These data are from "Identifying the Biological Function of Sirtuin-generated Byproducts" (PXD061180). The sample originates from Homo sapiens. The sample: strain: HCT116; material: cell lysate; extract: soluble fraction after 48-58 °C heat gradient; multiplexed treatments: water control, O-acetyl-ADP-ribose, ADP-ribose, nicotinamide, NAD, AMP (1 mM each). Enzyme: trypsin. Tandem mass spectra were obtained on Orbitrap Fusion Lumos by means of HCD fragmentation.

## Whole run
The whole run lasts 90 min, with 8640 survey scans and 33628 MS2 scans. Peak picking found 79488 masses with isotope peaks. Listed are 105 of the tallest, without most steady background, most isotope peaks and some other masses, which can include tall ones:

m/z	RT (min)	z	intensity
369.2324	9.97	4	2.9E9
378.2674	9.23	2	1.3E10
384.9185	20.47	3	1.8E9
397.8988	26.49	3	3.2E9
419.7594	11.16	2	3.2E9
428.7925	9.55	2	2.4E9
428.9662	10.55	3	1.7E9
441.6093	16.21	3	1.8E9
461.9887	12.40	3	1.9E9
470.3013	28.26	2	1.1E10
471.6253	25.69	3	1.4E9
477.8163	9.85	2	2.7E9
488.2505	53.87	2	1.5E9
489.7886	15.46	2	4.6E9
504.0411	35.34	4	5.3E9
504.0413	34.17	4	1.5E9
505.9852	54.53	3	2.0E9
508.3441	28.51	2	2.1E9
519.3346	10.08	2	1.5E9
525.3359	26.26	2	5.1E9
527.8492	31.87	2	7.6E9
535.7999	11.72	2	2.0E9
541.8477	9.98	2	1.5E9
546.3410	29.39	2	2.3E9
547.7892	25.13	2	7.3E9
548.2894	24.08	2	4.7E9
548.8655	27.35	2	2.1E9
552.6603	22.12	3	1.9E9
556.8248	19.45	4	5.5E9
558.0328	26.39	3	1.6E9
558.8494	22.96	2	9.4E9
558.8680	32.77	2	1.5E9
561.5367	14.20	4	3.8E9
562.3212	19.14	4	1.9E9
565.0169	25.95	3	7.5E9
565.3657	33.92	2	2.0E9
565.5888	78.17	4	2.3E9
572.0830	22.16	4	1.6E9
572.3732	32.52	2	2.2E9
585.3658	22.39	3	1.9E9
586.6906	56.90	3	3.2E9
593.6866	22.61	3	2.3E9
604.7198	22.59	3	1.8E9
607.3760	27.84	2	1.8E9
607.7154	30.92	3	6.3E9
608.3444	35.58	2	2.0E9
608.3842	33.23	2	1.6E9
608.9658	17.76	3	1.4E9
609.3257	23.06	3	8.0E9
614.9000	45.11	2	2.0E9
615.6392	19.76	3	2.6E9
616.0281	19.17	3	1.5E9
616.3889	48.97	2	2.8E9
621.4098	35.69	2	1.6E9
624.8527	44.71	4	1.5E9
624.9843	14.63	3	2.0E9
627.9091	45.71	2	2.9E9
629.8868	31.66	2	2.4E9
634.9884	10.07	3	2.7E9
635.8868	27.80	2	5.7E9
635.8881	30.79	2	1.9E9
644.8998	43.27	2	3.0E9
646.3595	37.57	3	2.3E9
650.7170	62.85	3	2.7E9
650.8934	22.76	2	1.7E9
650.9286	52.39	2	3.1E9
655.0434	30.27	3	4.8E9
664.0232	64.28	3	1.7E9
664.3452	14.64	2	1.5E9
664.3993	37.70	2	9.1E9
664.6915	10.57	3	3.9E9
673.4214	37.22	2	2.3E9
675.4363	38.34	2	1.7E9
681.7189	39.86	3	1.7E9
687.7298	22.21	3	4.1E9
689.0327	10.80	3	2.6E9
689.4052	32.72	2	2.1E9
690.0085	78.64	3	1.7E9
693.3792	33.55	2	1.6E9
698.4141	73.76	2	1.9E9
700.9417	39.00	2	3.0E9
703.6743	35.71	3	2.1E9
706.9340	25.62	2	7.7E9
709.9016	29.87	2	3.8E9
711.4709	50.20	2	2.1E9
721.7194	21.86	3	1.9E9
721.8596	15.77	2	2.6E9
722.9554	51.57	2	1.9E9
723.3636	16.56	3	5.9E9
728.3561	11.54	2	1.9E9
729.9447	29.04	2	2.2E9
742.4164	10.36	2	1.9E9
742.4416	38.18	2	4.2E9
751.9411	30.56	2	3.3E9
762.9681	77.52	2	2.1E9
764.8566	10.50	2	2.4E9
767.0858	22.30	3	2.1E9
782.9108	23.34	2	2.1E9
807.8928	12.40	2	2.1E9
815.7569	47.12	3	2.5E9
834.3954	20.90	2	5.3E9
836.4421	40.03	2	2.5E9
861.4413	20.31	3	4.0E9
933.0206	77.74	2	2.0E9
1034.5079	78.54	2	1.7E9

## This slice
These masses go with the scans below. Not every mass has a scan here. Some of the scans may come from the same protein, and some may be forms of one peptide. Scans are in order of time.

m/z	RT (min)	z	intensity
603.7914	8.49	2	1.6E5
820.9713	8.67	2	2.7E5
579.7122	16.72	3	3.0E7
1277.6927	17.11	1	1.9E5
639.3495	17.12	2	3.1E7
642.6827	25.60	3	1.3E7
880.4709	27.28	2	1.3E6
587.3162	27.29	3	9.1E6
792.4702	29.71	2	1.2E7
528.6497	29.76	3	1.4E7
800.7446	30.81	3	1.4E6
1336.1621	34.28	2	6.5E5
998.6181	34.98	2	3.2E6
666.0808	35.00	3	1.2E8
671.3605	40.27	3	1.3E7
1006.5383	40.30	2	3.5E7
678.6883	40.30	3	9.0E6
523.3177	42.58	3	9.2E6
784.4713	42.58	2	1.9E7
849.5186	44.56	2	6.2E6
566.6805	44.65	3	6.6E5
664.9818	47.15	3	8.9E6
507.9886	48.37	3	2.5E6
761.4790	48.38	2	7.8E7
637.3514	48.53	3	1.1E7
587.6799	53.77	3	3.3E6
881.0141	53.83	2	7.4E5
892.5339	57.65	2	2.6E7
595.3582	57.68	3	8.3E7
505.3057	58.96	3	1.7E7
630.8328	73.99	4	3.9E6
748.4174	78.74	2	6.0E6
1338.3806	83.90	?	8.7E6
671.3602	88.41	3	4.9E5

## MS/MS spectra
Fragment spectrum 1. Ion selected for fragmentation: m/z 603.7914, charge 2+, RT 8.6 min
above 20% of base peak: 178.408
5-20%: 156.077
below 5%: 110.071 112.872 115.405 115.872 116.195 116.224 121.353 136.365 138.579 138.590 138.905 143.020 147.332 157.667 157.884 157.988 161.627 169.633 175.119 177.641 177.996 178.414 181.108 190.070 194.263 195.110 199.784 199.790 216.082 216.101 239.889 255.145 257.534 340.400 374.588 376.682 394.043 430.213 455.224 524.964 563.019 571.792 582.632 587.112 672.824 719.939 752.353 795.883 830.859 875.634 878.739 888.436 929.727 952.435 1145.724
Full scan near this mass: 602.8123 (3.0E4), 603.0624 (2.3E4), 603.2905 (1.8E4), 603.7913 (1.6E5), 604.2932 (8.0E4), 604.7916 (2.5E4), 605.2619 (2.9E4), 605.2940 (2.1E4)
Best match: [TMTpro]-M[Oxidation]EGGGAEVH - 0.45; else other - 0.55
Identified fragments:
m/z 156.077: y1+
m/z 571.792: prec-CH4SO++
m/z 110.071: immonium H
m/z 888.436: b7-CH4SO+
m/z 952.435: b7+
m/z 255.145: y2+
m/z 752.353: b5+
m/z 455.224: y4+

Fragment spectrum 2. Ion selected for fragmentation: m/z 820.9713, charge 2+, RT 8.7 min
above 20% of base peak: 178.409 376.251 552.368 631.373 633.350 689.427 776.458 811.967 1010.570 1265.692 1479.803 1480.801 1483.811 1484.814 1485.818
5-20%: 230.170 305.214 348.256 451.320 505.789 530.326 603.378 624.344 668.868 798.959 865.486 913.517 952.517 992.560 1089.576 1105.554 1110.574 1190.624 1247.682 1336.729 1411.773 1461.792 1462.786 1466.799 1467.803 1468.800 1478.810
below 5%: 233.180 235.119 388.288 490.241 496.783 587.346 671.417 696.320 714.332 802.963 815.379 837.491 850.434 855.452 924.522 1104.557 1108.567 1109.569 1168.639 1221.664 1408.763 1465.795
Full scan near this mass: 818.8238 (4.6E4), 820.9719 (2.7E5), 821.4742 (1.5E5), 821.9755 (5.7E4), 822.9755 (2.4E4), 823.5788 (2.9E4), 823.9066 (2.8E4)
Best match: [TMTpro]-APGTPHSHTK[TMTpro] - 0.99
Identified fragments:
m/z 1265.692: y9+
m/z 376.251: b1+
m/z 1010.570: y6+
m/z 633.350: y9++
m/z 631.373: b4+
m/z 776.458: y4+
m/z 811.967: prec-H2O++
m/z 552.368: y2+
m/z 689.427: y3+
m/z 348.256: a1+
m/z 451.320: y1+
m/z 624.344: y9-H2O++
m/z 505.789: y6++
m/z 305.214: tag ion
m/z 865.486: b6+
m/z 1247.682: y9-H2O+
m/z 603.378: a4+
m/z 1089.576: b8+
m/z 952.517: b7+
m/z 913.517: y5+
m/z 530.326: b3+
m/z 992.560: y6-H2O+
m/z 1190.624: b9+
m/z 1168.639: y8+
m/z 496.783: y6-H2O++
m/z 490.241: PGTPH internal
m/z 235.119: PH internal
m/z 671.417: y3-H2O+
m/z 837.491: a6+
m/z 924.522: a7+

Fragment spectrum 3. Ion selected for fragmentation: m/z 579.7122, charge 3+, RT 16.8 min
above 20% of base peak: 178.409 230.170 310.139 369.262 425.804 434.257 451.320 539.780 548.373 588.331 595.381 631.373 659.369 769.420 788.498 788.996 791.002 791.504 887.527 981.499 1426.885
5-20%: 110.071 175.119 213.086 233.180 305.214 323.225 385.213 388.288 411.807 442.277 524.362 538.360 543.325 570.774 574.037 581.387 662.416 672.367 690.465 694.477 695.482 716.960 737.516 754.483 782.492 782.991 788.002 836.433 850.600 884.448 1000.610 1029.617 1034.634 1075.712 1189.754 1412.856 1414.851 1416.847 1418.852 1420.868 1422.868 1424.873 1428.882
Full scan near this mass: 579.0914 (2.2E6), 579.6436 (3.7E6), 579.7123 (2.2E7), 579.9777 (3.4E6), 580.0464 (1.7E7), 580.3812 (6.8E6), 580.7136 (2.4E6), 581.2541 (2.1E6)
Best match: [TMTpro]-K[TMTpro]LPQNPK[TMTpro] - 0.98
Identified fragments:
m/z 548.373: y2+
m/z 887.527: y5+
m/z 425.804: b2++
m/z 369.262: b1++
m/z 595.381: b5++
m/z 451.320: y1+
m/z 538.360: b4++
m/z 662.416: y3+
m/z 737.516: b1+
m/z 850.600: b2+
m/z 574.037: prec-NH3+++
m/z 1000.610: y6+
m/z 305.214: tag ion
m/z 1189.754: b5+
m/z 1075.712: b4+

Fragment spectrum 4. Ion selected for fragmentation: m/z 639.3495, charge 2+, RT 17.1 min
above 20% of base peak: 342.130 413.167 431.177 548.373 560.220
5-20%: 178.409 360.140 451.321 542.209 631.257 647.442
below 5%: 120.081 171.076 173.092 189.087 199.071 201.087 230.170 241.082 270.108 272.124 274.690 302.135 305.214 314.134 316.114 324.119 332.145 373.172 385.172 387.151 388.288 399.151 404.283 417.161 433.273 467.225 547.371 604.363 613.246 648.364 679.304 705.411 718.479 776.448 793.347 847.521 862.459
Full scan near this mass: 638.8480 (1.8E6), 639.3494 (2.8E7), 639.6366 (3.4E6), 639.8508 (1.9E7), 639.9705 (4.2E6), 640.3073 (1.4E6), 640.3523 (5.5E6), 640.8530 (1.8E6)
Best match: [Acetyl]-TDTAEAVPK[TMTpro] - 0.99
Identified fragments:
m/z 548.373: y2+
m/z 413.167: b4-H2O+
m/z 560.220: b5+
m/z 431.177: b4+
m/z 342.130: b3-H2O+
m/z 360.140: b3+
m/z 451.321: y1+
m/z 647.442: y3+
m/z 542.209: b5-H2O+
m/z 631.257: b6+
m/z 241.082: b2-H2O+
m/z 302.135: TAE internal
m/z 332.145: a3+
m/z 201.087: AE internal
m/z 272.124: AEA internal
m/z 718.479: y4+
m/z 305.214: tag ion
m/z 417.161: DTAE internal
m/z 847.521: y5+
m/z 613.246: b6-H2O+
m/z 173.092: TA internal
m/z 373.172: TAEA internal

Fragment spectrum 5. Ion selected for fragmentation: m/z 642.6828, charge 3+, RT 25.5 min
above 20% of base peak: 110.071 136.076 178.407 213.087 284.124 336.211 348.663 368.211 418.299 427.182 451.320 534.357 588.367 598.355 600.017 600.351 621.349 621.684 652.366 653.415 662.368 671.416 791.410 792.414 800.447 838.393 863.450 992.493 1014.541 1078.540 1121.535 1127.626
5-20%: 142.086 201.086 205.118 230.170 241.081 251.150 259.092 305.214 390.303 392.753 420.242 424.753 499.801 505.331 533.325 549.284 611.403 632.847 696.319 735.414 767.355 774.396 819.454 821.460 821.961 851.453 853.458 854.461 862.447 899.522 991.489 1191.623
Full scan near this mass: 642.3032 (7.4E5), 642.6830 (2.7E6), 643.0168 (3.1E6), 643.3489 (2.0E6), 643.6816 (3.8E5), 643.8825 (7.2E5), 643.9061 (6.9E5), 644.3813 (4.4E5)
Best match: [TMTpro]-ISM[Oxidation]PDVDLHM[Oxidation]K[TMTpro] - 0.99
Identified fragments:
m/z 534.357: y2-CH4SO+
m/z 451.320: y1+
m/z 652.366: b3+
m/z 110.071: immonium H
m/z 1014.541: b7-CH4SO+
m/z 336.211: y3-CH4SO++
m/z 368.211: y3++
m/z 418.299: b1+
m/z 598.355: y2+
m/z 671.416: y3-CH4SO+
m/z 800.447: b5-CH4SO+
m/z 1127.626: b8-CH4SO+
m/z 1078.540: b7+
m/z 427.182: PDVD internal
m/z 621.349: prec-CH4SO+++
m/z 588.367: b3-CH4SO+
m/z 505.331: b2+
m/z 1191.623: b8+
m/z 392.753: y4-CH4SO++
m/z 424.753: y4++
m/z 735.414: y3+
m/z 390.303: a1+
m/z 899.522: y5-CH4SO+
m/z 305.214: tag ion

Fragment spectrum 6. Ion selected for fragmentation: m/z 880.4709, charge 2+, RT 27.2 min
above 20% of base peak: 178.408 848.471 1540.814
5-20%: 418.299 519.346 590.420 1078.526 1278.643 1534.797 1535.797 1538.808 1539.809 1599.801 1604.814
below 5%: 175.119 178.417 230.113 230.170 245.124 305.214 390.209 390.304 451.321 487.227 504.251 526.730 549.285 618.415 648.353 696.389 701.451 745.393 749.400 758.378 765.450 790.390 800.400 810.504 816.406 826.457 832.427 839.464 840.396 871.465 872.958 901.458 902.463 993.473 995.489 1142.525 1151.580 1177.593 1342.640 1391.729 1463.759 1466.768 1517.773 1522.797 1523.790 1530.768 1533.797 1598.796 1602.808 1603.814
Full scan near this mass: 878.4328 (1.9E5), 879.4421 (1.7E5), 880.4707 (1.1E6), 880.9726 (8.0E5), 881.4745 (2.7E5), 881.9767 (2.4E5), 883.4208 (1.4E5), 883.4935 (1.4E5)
Best match: [TMTpro]-LTVM[Oxidation]YSQINGASR - 0.90
Identified fragments:
m/z 848.471: prec-CH4SO++
m/z 1278.643: y12-CH4SO+
m/z 418.299: b1+
m/z 590.420: a3+
m/z 1078.526: y10-CH4SO+
m/z 519.346: b2+
m/z 618.415: b3+
m/z 1177.593: y11-CH4SO+
m/z 390.304: a1+
m/z 1342.640: y12+
m/z 995.489: y9+
m/z 305.214: tag ion
m/z 175.119: y1+
m/z 832.427: y8+
m/z 245.124: y2-NH3+
m/z 765.450: b4+
m/z 487.227: y5-NH3+
m/z 390.209: y4+
m/z 701.451: b4-CH4SO+
m/z 871.465: prec-H2O++
m/z 1142.525: y10+
m/z 745.393: y7+
m/z 504.251: y5+

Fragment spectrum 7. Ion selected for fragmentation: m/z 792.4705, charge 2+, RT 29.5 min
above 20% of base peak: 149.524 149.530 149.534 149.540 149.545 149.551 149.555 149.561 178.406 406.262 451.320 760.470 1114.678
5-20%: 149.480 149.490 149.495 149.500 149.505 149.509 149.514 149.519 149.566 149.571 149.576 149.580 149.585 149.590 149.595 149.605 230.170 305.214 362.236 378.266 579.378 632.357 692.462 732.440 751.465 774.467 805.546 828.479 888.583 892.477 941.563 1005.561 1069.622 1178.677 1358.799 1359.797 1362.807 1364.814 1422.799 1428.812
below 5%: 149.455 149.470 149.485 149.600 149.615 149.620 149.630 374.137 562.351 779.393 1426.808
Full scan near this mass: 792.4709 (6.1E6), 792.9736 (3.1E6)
Best match: [TMTpro]-TPEM[Oxidation]IIQK[TMTpro] - 0.99
Identified fragments:
m/z 760.470: prec-CH4SO++
m/z 406.262: b1+
m/z 1114.678: y7-CH4SO+
m/z 451.320: y1+
m/z 579.378: y2+
m/z 692.462: y3+
m/z 1178.677: y7+
m/z 305.214: tag ion
m/z 378.266: a1+
m/z 941.563: b6-CH4SO+
m/z 828.479: b5-CH4SO+
m/z 892.477: b5+
m/z 805.546: y4+
m/z 632.357: b3+
m/z 888.583: y5-CH4SO+
m/z 1005.561: b6+
m/z 1069.622: b7-CH4SO+
m/z 562.351: y2-NH3+
m/z 779.393: b4+

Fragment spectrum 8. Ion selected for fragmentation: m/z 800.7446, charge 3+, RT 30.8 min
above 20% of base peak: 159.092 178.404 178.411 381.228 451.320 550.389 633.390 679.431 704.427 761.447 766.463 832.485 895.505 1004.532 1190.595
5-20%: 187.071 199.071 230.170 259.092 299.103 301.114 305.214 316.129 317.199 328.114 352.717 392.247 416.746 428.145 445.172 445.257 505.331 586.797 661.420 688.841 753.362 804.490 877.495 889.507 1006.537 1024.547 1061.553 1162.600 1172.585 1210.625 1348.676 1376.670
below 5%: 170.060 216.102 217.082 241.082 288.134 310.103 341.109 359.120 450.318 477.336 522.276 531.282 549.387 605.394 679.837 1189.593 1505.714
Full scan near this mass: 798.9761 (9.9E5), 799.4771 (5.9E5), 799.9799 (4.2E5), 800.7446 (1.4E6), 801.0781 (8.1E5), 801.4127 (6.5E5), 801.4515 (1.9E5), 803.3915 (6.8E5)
Best match: [TMTpro]-SIQAGAGDGEWEESEVK[TMTpro] - 0.99
Identified fragments:
m/z 451.320: y1+
m/z 1190.595: b10+
m/z 550.389: y2+
m/z 159.092: immonium W
m/z 832.485: b6+
m/z 766.463: y4+
m/z 633.390: b3+
m/z 704.427: b4+
m/z 895.505: y5+
m/z 761.447: b5+
m/z 1004.532: b8+
m/z 679.431: y3+
m/z 1024.547: y6+
m/z 505.331: b2+
m/z 316.129: EW internal
m/z 889.507: b7+
m/z 1061.553: b9+
m/z 1376.670: b11+
m/z 1162.600: a10+
m/z 1210.625: y7+
m/z 392.247: b1+
m/z 1172.585: b10-H2O+
m/z 1006.537: y6-H2O+
m/z 877.495: y5-H2O+
m/z 445.172: EWE internal
m/z 187.071: GE internal
m/z 661.420: y3-H2O+
m/z 804.490: a6+
m/z 199.071: ES-H2O internal
m/z 301.114: GAGD internal
m/z 305.214: tag ion
m/z 1348.676: a11+
m/z 259.092: EE internal
m/z 241.082: EE-H2O internal
m/z 288.134: EW-CO internal
m/z 477.336: a2+
m/z 1505.714: b12+
m/z 359.120: GDGE internal
m/z 605.394: a3+
m/z 217.082: ES internal

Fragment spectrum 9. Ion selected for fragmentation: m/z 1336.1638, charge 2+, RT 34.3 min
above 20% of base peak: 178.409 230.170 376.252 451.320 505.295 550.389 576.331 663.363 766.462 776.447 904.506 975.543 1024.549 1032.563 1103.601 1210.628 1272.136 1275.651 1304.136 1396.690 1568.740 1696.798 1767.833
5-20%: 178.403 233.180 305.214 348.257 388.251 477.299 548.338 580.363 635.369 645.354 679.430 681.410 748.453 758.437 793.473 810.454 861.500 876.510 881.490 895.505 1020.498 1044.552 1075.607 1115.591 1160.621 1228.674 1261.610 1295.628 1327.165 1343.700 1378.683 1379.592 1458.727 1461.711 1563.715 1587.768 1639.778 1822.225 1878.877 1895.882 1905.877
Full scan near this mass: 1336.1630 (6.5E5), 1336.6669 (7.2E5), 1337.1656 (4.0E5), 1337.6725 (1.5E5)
Against scan 8, this peptide measures about 271.10 Da heavier. The peaks in common include scan 8's y1+, y2+, y3+, y4+, y5+, y6+ and y7+. Shifted by that mass: that scan's b1+ to 663.363 (b4+ here), b2+ to 776.447 (b5+ here), b3+ to 904.506 (b6+ here), b4+ to 975.543 (b7+ here), b5+ to 1032.563 (b8+ here).
Best match: [TMTpro]-AEASIQAGAGDGEWEESEVK[TMTpro] - 0.90
Identified fragments:
m/z 451.320: y1+
m/z 904.506: b6+
m/z 663.363: b4+
m/z 975.543: b7+
m/z 1396.690: y9+
m/z 776.447: b5+
m/z 505.295: b2+
m/z 550.389: y2+
m/z 576.331: b3+
m/z 766.462: y4+
m/z 1210.628: y7+
m/z 1275.651: b11+
m/z 1696.798: y13+
m/z 1103.601: b9+
m/z 1024.549: y6+
m/z 376.252: b1+
m/z 1032.563: b8+
m/z 1568.740: y11+
m/z 1767.833: y14+
m/z 305.214: tag ion
m/z 1327.165: prec-H2O++
m/z 758.437: b5-H2O+
m/z 895.505: y5+
m/z 748.453: y4-H2O+
m/z 1461.711: b13+
m/z 679.430: y3+
m/z 645.354: b4-H2O+
m/z 1878.877: y15-NH3+
m/z 1160.621: b10+
m/z 1895.882: y15+
m/z 348.257: a1+
m/z 477.299: a2+
m/z 876.510: a6+
m/z 1905.877: b16+
m/z 1075.607: a9+
m/z 1378.683: y9-H2O+
m/z 635.369: a4+
m/z 548.338: a3+
m/z 1639.778: y12+

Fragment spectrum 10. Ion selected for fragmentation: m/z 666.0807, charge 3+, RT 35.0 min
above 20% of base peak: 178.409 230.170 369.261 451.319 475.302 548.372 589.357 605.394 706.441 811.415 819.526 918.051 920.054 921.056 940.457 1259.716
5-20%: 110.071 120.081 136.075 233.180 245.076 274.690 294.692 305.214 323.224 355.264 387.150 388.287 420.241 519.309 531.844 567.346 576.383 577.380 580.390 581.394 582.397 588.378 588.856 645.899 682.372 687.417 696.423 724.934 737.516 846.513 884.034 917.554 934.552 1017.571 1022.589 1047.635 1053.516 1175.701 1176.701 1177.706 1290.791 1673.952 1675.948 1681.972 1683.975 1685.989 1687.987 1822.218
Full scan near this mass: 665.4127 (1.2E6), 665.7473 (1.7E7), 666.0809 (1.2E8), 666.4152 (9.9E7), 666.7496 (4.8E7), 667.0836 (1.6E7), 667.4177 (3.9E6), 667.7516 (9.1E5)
Best match: [TMTpro]-K[TMTpro]PDIDITGPK[TMTpro] - 0.99
Identified fragments:
m/z 589.357: b5++
m/z 1259.716: y9+
m/z 605.394: y3+
m/z 475.302: b3++
m/z 451.319: y1+
m/z 706.441: y4+
m/z 548.372: y2+
m/z 369.261: b1++
m/z 819.526: y5+
m/z 737.516: b1+
m/z 645.899: b6++
m/z 305.214: tag ion
m/z 1047.635: y7+
m/z 934.552: y6+
m/z 696.423: b7++
m/z 724.934: b8++
m/z 1177.706: b5+
m/z 687.417: b7-H2O++
m/z 531.844: b4++
m/z 274.690: y2++
m/z 1290.791: b6+

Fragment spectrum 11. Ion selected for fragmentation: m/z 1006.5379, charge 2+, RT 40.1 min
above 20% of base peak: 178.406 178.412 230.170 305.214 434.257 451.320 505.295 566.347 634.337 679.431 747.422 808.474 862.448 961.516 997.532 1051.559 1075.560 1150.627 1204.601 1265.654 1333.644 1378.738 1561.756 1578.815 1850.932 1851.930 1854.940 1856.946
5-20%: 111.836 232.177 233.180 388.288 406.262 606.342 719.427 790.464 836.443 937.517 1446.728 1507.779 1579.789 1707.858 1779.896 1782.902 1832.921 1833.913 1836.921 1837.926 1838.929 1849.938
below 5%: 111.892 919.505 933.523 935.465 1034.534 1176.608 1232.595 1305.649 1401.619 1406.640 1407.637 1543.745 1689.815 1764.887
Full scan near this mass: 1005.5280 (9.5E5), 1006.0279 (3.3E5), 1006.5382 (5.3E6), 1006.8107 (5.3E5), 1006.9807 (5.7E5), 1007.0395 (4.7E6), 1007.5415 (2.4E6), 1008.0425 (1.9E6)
Best match: [TMTpro]-EAELDVNEELDK[TMTpro] - 0.99
Identified fragments:
m/z 862.448: b5+
m/z 451.320: y1+
m/z 1561.756: b11+
m/z 634.337: b3+
m/z 434.257: b1+
m/z 1051.559: y6+
m/z 1150.627: y7+
m/z 961.516: b6+
m/z 1333.644: b9+
m/z 566.347: y2+
m/z 679.431: y3+
m/z 1204.601: b8+
m/z 747.422: b4+
m/z 1265.654: y8+
m/z 1578.815: y11+
m/z 1075.560: b7+
m/z 997.532: prec-H2O++
m/z 1378.738: y9+
m/z 808.474: y4+
m/z 505.295: b2+
m/z 305.214: tag ion
m/z 1446.728: b10+
m/z 937.517: y5+
m/z 1507.779: y10+
m/z 406.262: a1+
m/z 606.342: a3+
m/z 719.427: a4+
m/z 790.464: y4-H2O+
m/z 1034.534: y6-NH3+
m/z 1305.649: a9+
m/z 933.523: a6+
m/z 1543.745: b11-H2O+
m/z 919.505: y5-H2O+
m/z 1176.608: a8+

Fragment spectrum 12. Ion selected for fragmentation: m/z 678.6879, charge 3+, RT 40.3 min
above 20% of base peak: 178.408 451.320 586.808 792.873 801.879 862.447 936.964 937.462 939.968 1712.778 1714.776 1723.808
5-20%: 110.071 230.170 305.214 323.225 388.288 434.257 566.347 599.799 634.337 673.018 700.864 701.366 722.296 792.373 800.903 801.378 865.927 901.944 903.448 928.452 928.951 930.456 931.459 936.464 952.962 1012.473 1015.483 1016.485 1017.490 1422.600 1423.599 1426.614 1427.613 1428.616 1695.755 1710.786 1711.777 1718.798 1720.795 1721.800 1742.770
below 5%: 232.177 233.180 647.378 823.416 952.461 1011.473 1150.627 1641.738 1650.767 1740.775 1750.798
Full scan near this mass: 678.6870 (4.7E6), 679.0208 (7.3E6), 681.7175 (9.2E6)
Best match: [TMTpro]-EAELDVNEELDK[TMTpro] + a sodium ion in place of a proton (+21.982 Da) (site open) - 0.30; else other - 0.70
Identified fragments:
m/z 586.808: y7++
m/z 451.320: y1+
m/z 862.447: b5+
m/z 434.257: b1+
m/z 305.214: tag ion
m/z 634.337: b3+
m/z 566.347: y2+
m/z 701.366: y9++ isotope
m/z 673.018: prec-NH3+++
m/z 800.903: y11++
m/z 700.864: y9++

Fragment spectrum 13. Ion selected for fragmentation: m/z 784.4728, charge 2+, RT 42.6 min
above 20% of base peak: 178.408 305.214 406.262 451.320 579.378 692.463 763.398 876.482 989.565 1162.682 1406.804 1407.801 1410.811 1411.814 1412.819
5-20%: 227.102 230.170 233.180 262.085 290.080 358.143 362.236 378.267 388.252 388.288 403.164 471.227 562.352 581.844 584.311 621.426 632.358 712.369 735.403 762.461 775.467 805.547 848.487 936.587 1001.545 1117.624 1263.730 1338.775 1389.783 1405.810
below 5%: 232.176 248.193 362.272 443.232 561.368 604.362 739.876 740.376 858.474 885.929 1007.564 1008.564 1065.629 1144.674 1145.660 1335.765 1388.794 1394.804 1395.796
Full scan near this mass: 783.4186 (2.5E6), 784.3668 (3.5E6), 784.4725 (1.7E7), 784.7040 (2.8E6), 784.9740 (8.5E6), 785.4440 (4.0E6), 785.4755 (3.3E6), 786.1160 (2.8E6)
Compared with scan 7, the neutral mass is about 16.00 Da lighter. Recurring here: scan 7's b1+, b3+, y1+, y2+, y3+ and y4+. Moved by the same mass: scan 7's b4+ to 763.398, b5+ to 876.482, b6+ to 989.565, y7+ to 1162.682.
Best match: [TMTpro]-TPEMIIQK[TMTpro] - 0.99
Identified fragments:
m/z 406.262: b1+
m/z 1162.682: y7+
m/z 692.463: y3+
m/z 451.320: y1+
m/z 579.378: y2+
m/z 876.482: b5+
m/z 989.565: b6+
m/z 763.398: b4+
m/z 305.214: tag ion
m/z 632.358: b3+
m/z 378.267: a1+
m/z 1117.624: b7+
m/z 936.587: y5+
m/z 805.547: y4+
m/z 471.227: PEMI internal
m/z 358.143: PEM internal
m/z 775.467: prec-H2O++
m/z 562.352: y2-NH3+
m/z 712.369: PEMIIQ internal
m/z 848.487: a5+
m/z 584.311: PEMII internal
m/z 227.102: PE internal
m/z 735.403: a4+
m/z 581.844: y7++
m/z 604.362: a3+
m/z 561.368: y2-H2O+
m/z 858.474: b5-H2O+
m/z 1065.629: y6+
m/z 1145.660: y7-NH3+
m/z 1144.674: y7-H2O+

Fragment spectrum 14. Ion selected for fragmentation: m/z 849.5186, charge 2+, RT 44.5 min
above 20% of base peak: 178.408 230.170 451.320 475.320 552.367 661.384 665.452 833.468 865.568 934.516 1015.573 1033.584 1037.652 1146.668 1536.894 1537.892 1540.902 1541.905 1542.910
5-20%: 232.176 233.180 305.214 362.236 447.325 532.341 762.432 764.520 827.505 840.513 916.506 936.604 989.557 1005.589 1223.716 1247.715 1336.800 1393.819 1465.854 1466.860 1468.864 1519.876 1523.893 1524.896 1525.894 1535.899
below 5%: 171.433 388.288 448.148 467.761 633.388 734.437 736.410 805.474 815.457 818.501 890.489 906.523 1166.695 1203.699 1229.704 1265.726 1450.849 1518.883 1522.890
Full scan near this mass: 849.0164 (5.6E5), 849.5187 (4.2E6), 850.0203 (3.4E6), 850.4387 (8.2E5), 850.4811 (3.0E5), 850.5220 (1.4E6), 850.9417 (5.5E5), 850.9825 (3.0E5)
Best match: [TMTpro]-GLGETATVLTK[TMTpro] - 0.99
Identified fragments:
m/z 1146.668: b9+
m/z 552.367: y2+
m/z 1033.584: b8+
m/z 665.452: y3+
m/z 934.516: b7+
m/z 451.320: y1+
m/z 661.384: b4+
m/z 1015.573: b8-H2O+
m/z 475.320: b2+
m/z 865.568: y5+
m/z 833.468: b6+
m/z 1037.652: y7+
m/z 840.513: prec-H2O++
m/z 1223.716: y9+
m/z 762.432: b5+
m/z 362.236: b1+
m/z 936.604: y6+
m/z 764.520: y4+
m/z 1247.715: b10+
m/z 305.214: tag ion
m/z 916.506: b7-H2O+
m/z 532.341: b3+
m/z 447.325: a2+
m/z 1005.589: a8+
m/z 1336.800: y10+
m/z 1166.695: y8+
m/z 1229.704: b10-H2O+
m/z 633.388: a4+
m/z 815.457: b6-H2O+
m/z 805.474: a6+
m/z 906.523: a7+
m/z 734.437: a5+

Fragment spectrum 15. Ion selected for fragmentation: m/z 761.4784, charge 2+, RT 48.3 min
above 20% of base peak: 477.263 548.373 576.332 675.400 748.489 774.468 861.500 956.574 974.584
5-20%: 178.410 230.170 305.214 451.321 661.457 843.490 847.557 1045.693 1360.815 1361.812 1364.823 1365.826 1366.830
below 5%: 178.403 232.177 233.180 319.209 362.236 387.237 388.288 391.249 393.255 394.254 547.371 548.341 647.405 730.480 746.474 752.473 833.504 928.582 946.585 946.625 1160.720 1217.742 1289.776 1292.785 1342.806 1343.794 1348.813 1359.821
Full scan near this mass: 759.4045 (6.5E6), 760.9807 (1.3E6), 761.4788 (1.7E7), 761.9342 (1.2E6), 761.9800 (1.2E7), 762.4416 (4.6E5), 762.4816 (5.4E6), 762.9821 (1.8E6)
Best match: [TMTpro]-GDVVVSLPK[TMTpro] - 0.99
Identified fragments:
m/z 548.373: y2+
m/z 675.400: b4+
m/z 774.468: b5+
m/z 861.500: b6+
m/z 956.574: b7-H2O+
m/z 477.263: b2+
m/z 576.332: b3+
m/z 748.489: y4+
m/z 974.584: b7+
m/z 843.490: b6-H2O+
m/z 847.557: y5+
m/z 661.457: y3+
m/z 451.321: y1+
m/z 1045.693: y7+
m/z 305.214: tag ion
m/z 946.625: y6+
m/z 647.405: a4+
m/z 752.473: prec-H2O++
m/z 362.236: b1+
m/z 746.474: a5+
m/z 548.341: a3+
m/z 946.585: a7+
m/z 833.504: a6+
m/z 1160.720: y8+
m/z 730.480: y4-H2O+

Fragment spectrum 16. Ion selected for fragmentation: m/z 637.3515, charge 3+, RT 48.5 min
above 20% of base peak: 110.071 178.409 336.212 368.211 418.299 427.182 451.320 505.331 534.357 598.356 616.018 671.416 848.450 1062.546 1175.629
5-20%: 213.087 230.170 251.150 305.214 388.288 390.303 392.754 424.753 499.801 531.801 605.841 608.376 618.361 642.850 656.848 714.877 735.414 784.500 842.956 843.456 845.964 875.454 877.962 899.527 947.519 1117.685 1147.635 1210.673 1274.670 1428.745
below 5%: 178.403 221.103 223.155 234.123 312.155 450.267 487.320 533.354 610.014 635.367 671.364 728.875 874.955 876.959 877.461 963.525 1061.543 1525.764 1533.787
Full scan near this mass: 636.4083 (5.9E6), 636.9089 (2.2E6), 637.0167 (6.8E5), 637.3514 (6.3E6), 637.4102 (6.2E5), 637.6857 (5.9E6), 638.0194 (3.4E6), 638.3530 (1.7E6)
Compared with scan 5, the neutral mass is about 15.99 Da lighter. The peaks in common include scan 5's b1+, b2+, y1+, y2+, y3+, y3++ and y4++. Moved by the same mass: scan 5's b7+ to 1062.546, b8+ to 1175.629.
Best match: [TMTpro]-ISMPDVDLHM[Oxidation]K[TMTpro] - 0.99
Identified fragments:
m/z 1062.546: b7+
m/z 534.357: y2-CH4SO+
m/z 848.450: b5+
m/z 110.071: immonium H
m/z 336.212: y3-CH4SO++
m/z 616.018: prec-CH4SO+++
m/z 1175.629: b8+
m/z 451.320: y1+
m/z 368.211: y3++
m/z 598.356: y2+
m/z 671.416: y3-CH4SO+
m/z 418.299: b1+
m/z 427.182: PDVD internal
m/z 505.331: b2+
m/z 1210.673: y8-CH4SO+
m/z 251.150: LH internal
m/z 424.753: y4++
m/z 656.848: b9++
m/z 392.754: y4-CH4SO++
m/z 735.414: y3+
m/z 305.214: tag ion
m/z 618.361: b3-H2O+
m/z 213.087: PD internal
m/z 947.519: b6+
m/z 608.376: a3+
m/z 390.303: a1+
m/z 899.527: y5-CH4SO+
m/z 499.801: y6-CH4SO++
m/z 784.500: y4-CH4SO+
m/z 531.801: y6++
m/z 1428.745: y10-CH4SO+
m/z 1274.670: y8+
m/z 1147.635: a8+
m/z 312.155: PDV internal
m/z 223.155: LH-CO internal
m/z 487.320: b2-H2O+
m/z 963.525: y5+

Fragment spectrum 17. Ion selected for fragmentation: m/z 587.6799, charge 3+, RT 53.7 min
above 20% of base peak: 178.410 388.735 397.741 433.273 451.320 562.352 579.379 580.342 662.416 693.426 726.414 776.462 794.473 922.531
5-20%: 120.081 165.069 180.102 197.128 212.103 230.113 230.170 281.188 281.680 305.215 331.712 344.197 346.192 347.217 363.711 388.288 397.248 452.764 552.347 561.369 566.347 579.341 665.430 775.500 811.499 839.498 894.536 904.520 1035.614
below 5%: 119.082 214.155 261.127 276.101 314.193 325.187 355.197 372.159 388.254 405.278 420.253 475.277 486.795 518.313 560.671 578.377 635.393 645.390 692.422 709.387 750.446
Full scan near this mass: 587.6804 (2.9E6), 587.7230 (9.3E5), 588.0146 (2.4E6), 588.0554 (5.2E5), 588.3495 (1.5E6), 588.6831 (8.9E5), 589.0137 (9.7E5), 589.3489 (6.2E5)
Best match: [TMTpro]-QFLTQLM[Oxidation]QK[TMTpro] - 0.99
Identified fragments:
m/z 580.342: b2+
m/z 693.426: b3+
m/z 451.320: y1+
m/z 579.379: y2+
m/z 433.273: b1+
m/z 922.531: b5+
m/z 794.473: b4+
m/z 662.416: y3-CH4SO+
m/z 562.352: y2-NH3+
m/z 726.414: y3+
m/z 776.462: b4-H2O+
m/z 120.081: immonium F
m/z 230.113: TQ internal
m/z 775.500: y4-CH4SO+
m/z 904.520: b5-H2O+
m/z 839.498: y4+
m/z 363.711: y3++
m/z 1035.614: b6+
m/z 305.215: tag ion
m/z 665.430: a3+
m/z 552.347: a2+
m/z 561.369: y2-H2O+
m/z 894.536: a5+
m/z 331.712: y3-CH4SO++
m/z 281.680: y2-NH3++
m/z 212.103: TQ-H2O internal
m/z 566.347: prec-CH4SO+++
m/z 276.101: M[Oxidation]Q internal
m/z 388.254: y4-CH4SO++
m/z 261.127: LM[Oxidation] internal
m/z 709.387: y3-NH3+
m/z 405.278: a1+
m/z 420.253: y4++
m/z 355.197: y3-NH3++

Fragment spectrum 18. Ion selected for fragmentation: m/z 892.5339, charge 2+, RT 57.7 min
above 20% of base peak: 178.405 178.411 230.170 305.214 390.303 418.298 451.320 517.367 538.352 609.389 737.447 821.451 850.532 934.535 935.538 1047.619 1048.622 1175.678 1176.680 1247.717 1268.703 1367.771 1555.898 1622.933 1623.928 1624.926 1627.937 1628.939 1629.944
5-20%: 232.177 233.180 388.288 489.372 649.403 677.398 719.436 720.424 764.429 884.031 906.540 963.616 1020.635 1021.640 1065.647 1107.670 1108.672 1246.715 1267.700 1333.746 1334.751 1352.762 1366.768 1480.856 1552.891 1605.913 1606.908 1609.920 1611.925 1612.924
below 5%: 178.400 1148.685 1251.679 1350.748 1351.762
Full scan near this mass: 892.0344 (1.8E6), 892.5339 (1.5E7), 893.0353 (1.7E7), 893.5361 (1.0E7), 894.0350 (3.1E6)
Best match: [TMTpro]-LVC[Carbamidomethyl]SGLLQASK[TMTpro] - 0.99
Identified fragments:
m/z 418.298: b1+
m/z 517.367: b2+
m/z 609.389: y3+
m/z 538.352: y2+
m/z 935.538: b6+ isotope
m/z 934.535: b6+
m/z 737.447: y4+
m/z 1047.619: b7+
m/z 451.320: y1+
m/z 850.532: y5+
m/z 305.214: tag ion
m/z 390.303: a1+
m/z 1175.678: b8+
m/z 821.451: b5+
m/z 1267.700: y9+
m/z 1108.672: y8+ isotope
m/z 677.398: b3+
m/z 1021.640: y7+ isotope
m/z 1020.635: y7+
m/z 1107.670: y8+
m/z 764.429: b4+
m/z 906.540: a6+
m/z 1366.768: y10+
m/z 1246.715: b9+
m/z 720.424: y4-NH3+
m/z 489.372: a2+
m/z 1333.746: b10+
m/z 963.616: y6+
m/z 719.436: y4-H2O+
m/z 649.403: a3+

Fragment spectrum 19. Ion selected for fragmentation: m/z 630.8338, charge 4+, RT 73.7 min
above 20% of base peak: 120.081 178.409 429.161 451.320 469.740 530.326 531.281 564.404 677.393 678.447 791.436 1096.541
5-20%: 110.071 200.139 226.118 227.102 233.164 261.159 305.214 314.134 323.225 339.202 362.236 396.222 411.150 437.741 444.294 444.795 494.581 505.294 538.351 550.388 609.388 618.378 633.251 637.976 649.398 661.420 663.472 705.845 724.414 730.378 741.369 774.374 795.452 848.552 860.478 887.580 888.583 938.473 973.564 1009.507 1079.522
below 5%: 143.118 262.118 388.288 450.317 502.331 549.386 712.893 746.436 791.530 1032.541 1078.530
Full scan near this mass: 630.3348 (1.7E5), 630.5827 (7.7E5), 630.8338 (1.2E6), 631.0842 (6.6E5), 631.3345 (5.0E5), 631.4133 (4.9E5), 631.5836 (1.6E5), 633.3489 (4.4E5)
Best match: [TMTpro]-GPAFNM[Oxidation]ASPESDFGINLK[TMTpro] selected as M+1 - 0.99
Identified fragments:
m/z 451.320: y1+
m/z 530.326: b3+
m/z 678.447: y3+
m/z 120.081: immonium F
m/z 677.393: b4+
m/z 564.404: y2+
m/z 1096.541: b8+
m/z 429.161: PESD internal
m/z 791.436: b5+
m/z 661.420: y3-NH3+
m/z 227.102: PE internal
m/z 314.134: SPE internal
m/z 362.236: b1+
m/z 633.251: PESDFG internal
m/z 848.552: y5+
m/z 1009.507: b7+
m/z 649.398: a4+
m/z 305.214: tag ion
m/z 938.473: b6+
m/z 1079.522: b8-NH3+
m/z 262.118: FN internal
m/z 502.331: a3+
m/z 791.530: y4+
m/z 1078.530: b8-H2O+
m/z 1032.541: b8-CH4SO+

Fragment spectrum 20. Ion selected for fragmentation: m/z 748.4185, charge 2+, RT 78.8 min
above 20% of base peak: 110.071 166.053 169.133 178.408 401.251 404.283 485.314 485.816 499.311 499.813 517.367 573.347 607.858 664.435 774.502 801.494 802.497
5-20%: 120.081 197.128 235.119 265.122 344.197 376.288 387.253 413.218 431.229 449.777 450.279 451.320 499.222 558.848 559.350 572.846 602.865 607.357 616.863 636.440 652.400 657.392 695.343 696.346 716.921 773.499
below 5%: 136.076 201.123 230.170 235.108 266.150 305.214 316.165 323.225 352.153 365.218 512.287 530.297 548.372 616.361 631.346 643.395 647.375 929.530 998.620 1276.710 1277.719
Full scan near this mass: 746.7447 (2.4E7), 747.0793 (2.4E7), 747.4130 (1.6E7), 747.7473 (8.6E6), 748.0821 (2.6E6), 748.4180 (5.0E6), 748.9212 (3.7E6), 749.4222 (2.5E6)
Best match: [TMTpro]-VIFHPVFSVM[Oxidation] - 0.99
Identified fragments:
m/z 664.435: b3+
m/z 802.497: b4+ isotope
m/z 801.494: b4+
m/z 110.071: immonium H
m/z 517.367: b2+
m/z 404.283: b1+
m/z 499.311: b6++
m/z 166.053: y1+
m/z 773.499: a4+
m/z 449.777: b5++
m/z 344.197: PVF internal
m/z 265.122: y2+
m/z 607.357: b8-H2O++
m/z 376.288: a1+
m/z 431.229: PVFS internal
m/z 120.081: immonium F
m/z 636.440: a3+
m/z 572.846: b7++
m/z 499.222: y4+
m/z 695.343: y6+
m/z 305.214: tag ion
m/z 530.297: PVFSV internal
m/z 616.361: b8++
m/z 201.123: y2-CH4SO+
m/z 631.346: y6-CH4SO+
m/z 352.153: y3+

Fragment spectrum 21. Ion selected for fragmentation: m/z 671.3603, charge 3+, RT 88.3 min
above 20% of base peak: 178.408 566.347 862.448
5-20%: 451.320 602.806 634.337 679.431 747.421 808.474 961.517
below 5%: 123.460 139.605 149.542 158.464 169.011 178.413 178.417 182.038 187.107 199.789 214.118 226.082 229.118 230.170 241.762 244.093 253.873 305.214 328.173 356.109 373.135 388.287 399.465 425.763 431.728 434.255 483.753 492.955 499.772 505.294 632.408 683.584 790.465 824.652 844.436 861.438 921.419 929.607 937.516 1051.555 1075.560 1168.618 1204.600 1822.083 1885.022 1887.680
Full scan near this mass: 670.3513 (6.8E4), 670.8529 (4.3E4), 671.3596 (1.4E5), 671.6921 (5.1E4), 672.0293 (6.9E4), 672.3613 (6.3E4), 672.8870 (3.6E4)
Same neutral mass as scan 11, in a different charge state, but 48 min later. The peaks in common include scan 11's b7+, b8+, y1+, y2+, y3+, y4+, y5+ and y6+.
Best match: [TMTpro]-EAELDVNEELDK[TMTpro] - 0.99
Identified fragments:
m/z 862.448: b5+
m/z 566.347: y2+
m/z 634.337: b3+
m/z 451.320: y1+
m/z 679.431: y3+
m/z 961.517: b6+
m/z 747.421: b4+
m/z 808.474: y4+
m/z 244.093: NE internal
m/z 226.082: NE-H2O internal
m/z 505.294: b2+
m/z 229.118: LD internal
m/z 373.135: NEE internal
m/z 434.255: b1+
m/z 214.118: VN internal
m/z 937.516: y5+
m/z 1075.560: b7+
m/z 1204.600: b8+
m/z 790.465: y4-H2O+
m/z 305.214: tag ion
m/z 844.436: b5-H2O+
m/z 1051.555: y6+

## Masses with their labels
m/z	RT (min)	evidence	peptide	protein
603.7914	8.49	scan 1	[TMTpro]-M[Oxidation]EGGGAEVH (only a guess)	AHNAK, if the peptide is right
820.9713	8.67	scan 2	[TMTpro]-APGTPHSHTK[TMTpro]	RPL18
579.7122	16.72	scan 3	[TMTpro]-K[TMTpro]LPQNPK[TMTpro]	DCAF1
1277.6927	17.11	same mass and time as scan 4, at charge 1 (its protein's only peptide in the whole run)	[Acetyl]-TDTAEAVPK[TMTpro]	RAMAC (rests on one peptide)
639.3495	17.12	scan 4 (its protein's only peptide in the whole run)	[Acetyl]-TDTAEAVPK[TMTpro]	RAMAC (rests on one peptide)
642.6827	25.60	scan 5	[TMTpro]-ISM[Oxidation]PDVDLHM[Oxidation]K[TMTpro]	AHNAK
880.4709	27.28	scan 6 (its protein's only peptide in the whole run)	[TMTpro]-LTVM[Oxidation]YSQINGASR	TRIM25 (rests on one peptide)
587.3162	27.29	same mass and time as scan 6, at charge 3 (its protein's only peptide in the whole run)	[TMTpro]-LTVM[Oxidation]YSQINGASR	TRIM25 (rests on one peptide)
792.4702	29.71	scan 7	[TMTpro]-TPEM[Oxidation]IIQK[TMTpro]	AHNAK
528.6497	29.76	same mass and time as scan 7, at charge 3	[TMTpro]-TPEM[Oxidation]IIQK[TMTpro]	AHNAK
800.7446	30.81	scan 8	[TMTpro]-SIQAGAGDGEWEESEVK[TMTpro]	AHNAK
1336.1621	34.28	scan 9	[TMTpro]-AEASIQAGAGDGEWEESEVK[TMTpro]	AHNAK
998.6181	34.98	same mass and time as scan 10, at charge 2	[TMTpro]-K[TMTpro]PDIDITGPK[TMTpro]	AHNAK
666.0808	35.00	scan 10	[TMTpro]-K[TMTpro]PDIDITGPK[TMTpro]	AHNAK
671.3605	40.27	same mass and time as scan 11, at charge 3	[TMTpro]-EAELDVNEELDK[TMTpro]	PAFAH1B1
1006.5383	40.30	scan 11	[TMTpro]-EAELDVNEELDK[TMTpro]	PAFAH1B1
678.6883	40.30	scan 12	[TMTpro]-EAELDVNEELDK[TMTpro] plus a sodium ion in place of a proton (+21.982 Da), site not determined (only a guess)	PAFAH1B1, if the peptide is right
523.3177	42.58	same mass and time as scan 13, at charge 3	[TMTpro]-TPEMIIQK[TMTpro]	AHNAK
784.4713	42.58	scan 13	[TMTpro]-TPEMIIQK[TMTpro]	AHNAK
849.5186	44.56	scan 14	[TMTpro]-GLGETATVLTK[TMTpro]	DCAF1
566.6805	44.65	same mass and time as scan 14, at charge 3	[TMTpro]-GLGETATVLTK[TMTpro]	DCAF1
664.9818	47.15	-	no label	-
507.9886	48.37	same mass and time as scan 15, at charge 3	[TMTpro]-GDVVVSLPK[TMTpro]	AHNAK
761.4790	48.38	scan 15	[TMTpro]-GDVVVSLPK[TMTpro]	AHNAK
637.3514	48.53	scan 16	[TMTpro]-ISMPDVDLHM[Oxidation]K[TMTpro]	AHNAK
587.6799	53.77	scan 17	[TMTpro]-QFLTQLM[Oxidation]QK[TMTpro]	SF3A1
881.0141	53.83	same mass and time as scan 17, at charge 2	[TMTpro]-QFLTQLM[Oxidation]QK[TMTpro]	SF3A1
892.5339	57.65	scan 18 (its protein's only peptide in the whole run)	[TMTpro]-LVC[Carbamidomethyl]SGLLQASK[TMTpro]	PCYOX1 (rests on one peptide)
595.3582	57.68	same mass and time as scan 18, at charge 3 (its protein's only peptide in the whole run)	[TMTpro]-LVC[Carbamidomethyl]SGLLQASK[TMTpro]	PCYOX1 (rests on one peptide)
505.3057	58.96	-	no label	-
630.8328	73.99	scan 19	[TMTpro]-GPAFNM[Oxidation]ASPESDFGINLK[TMTpro] selected as M+1	AHNAK
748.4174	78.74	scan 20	[TMTpro]-VIFHPVFSVM[Oxidation]	PAFAH1B1
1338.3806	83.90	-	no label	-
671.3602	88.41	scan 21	[TMTpro]-EAELDVNEELDK[TMTpro]	PAFAH1B1

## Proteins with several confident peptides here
- Scans 3 and 14: 2 peptides of DDB1- and CUL4-associated factor 1 (DCAF1, Q9Y4B6). These scans cover residues 710-716 and 862-872 of its 1507 residues.
- Scans 5, 7, 8, 9, 10, 13, 15, 16 and 19: 7 peptides of Neuroblast differentiation-associated protein AHNAK (AHNAK, Q09666). These scans cover residues 490-497, 946-956, 3375-3384, 3687-3695, 5545-5562 and 5687-5706 of its 5890 residues. Scan 1 may belong here too.
- Scans 11, 20 and 21: 2 peptides of Platelet-activating factor acetylhydrolase IB subunit beta (PAFAH1B1, P43034). These scans cover residues 34-45 and 114-123 of its 410 residues. Scan 12 may belong here too.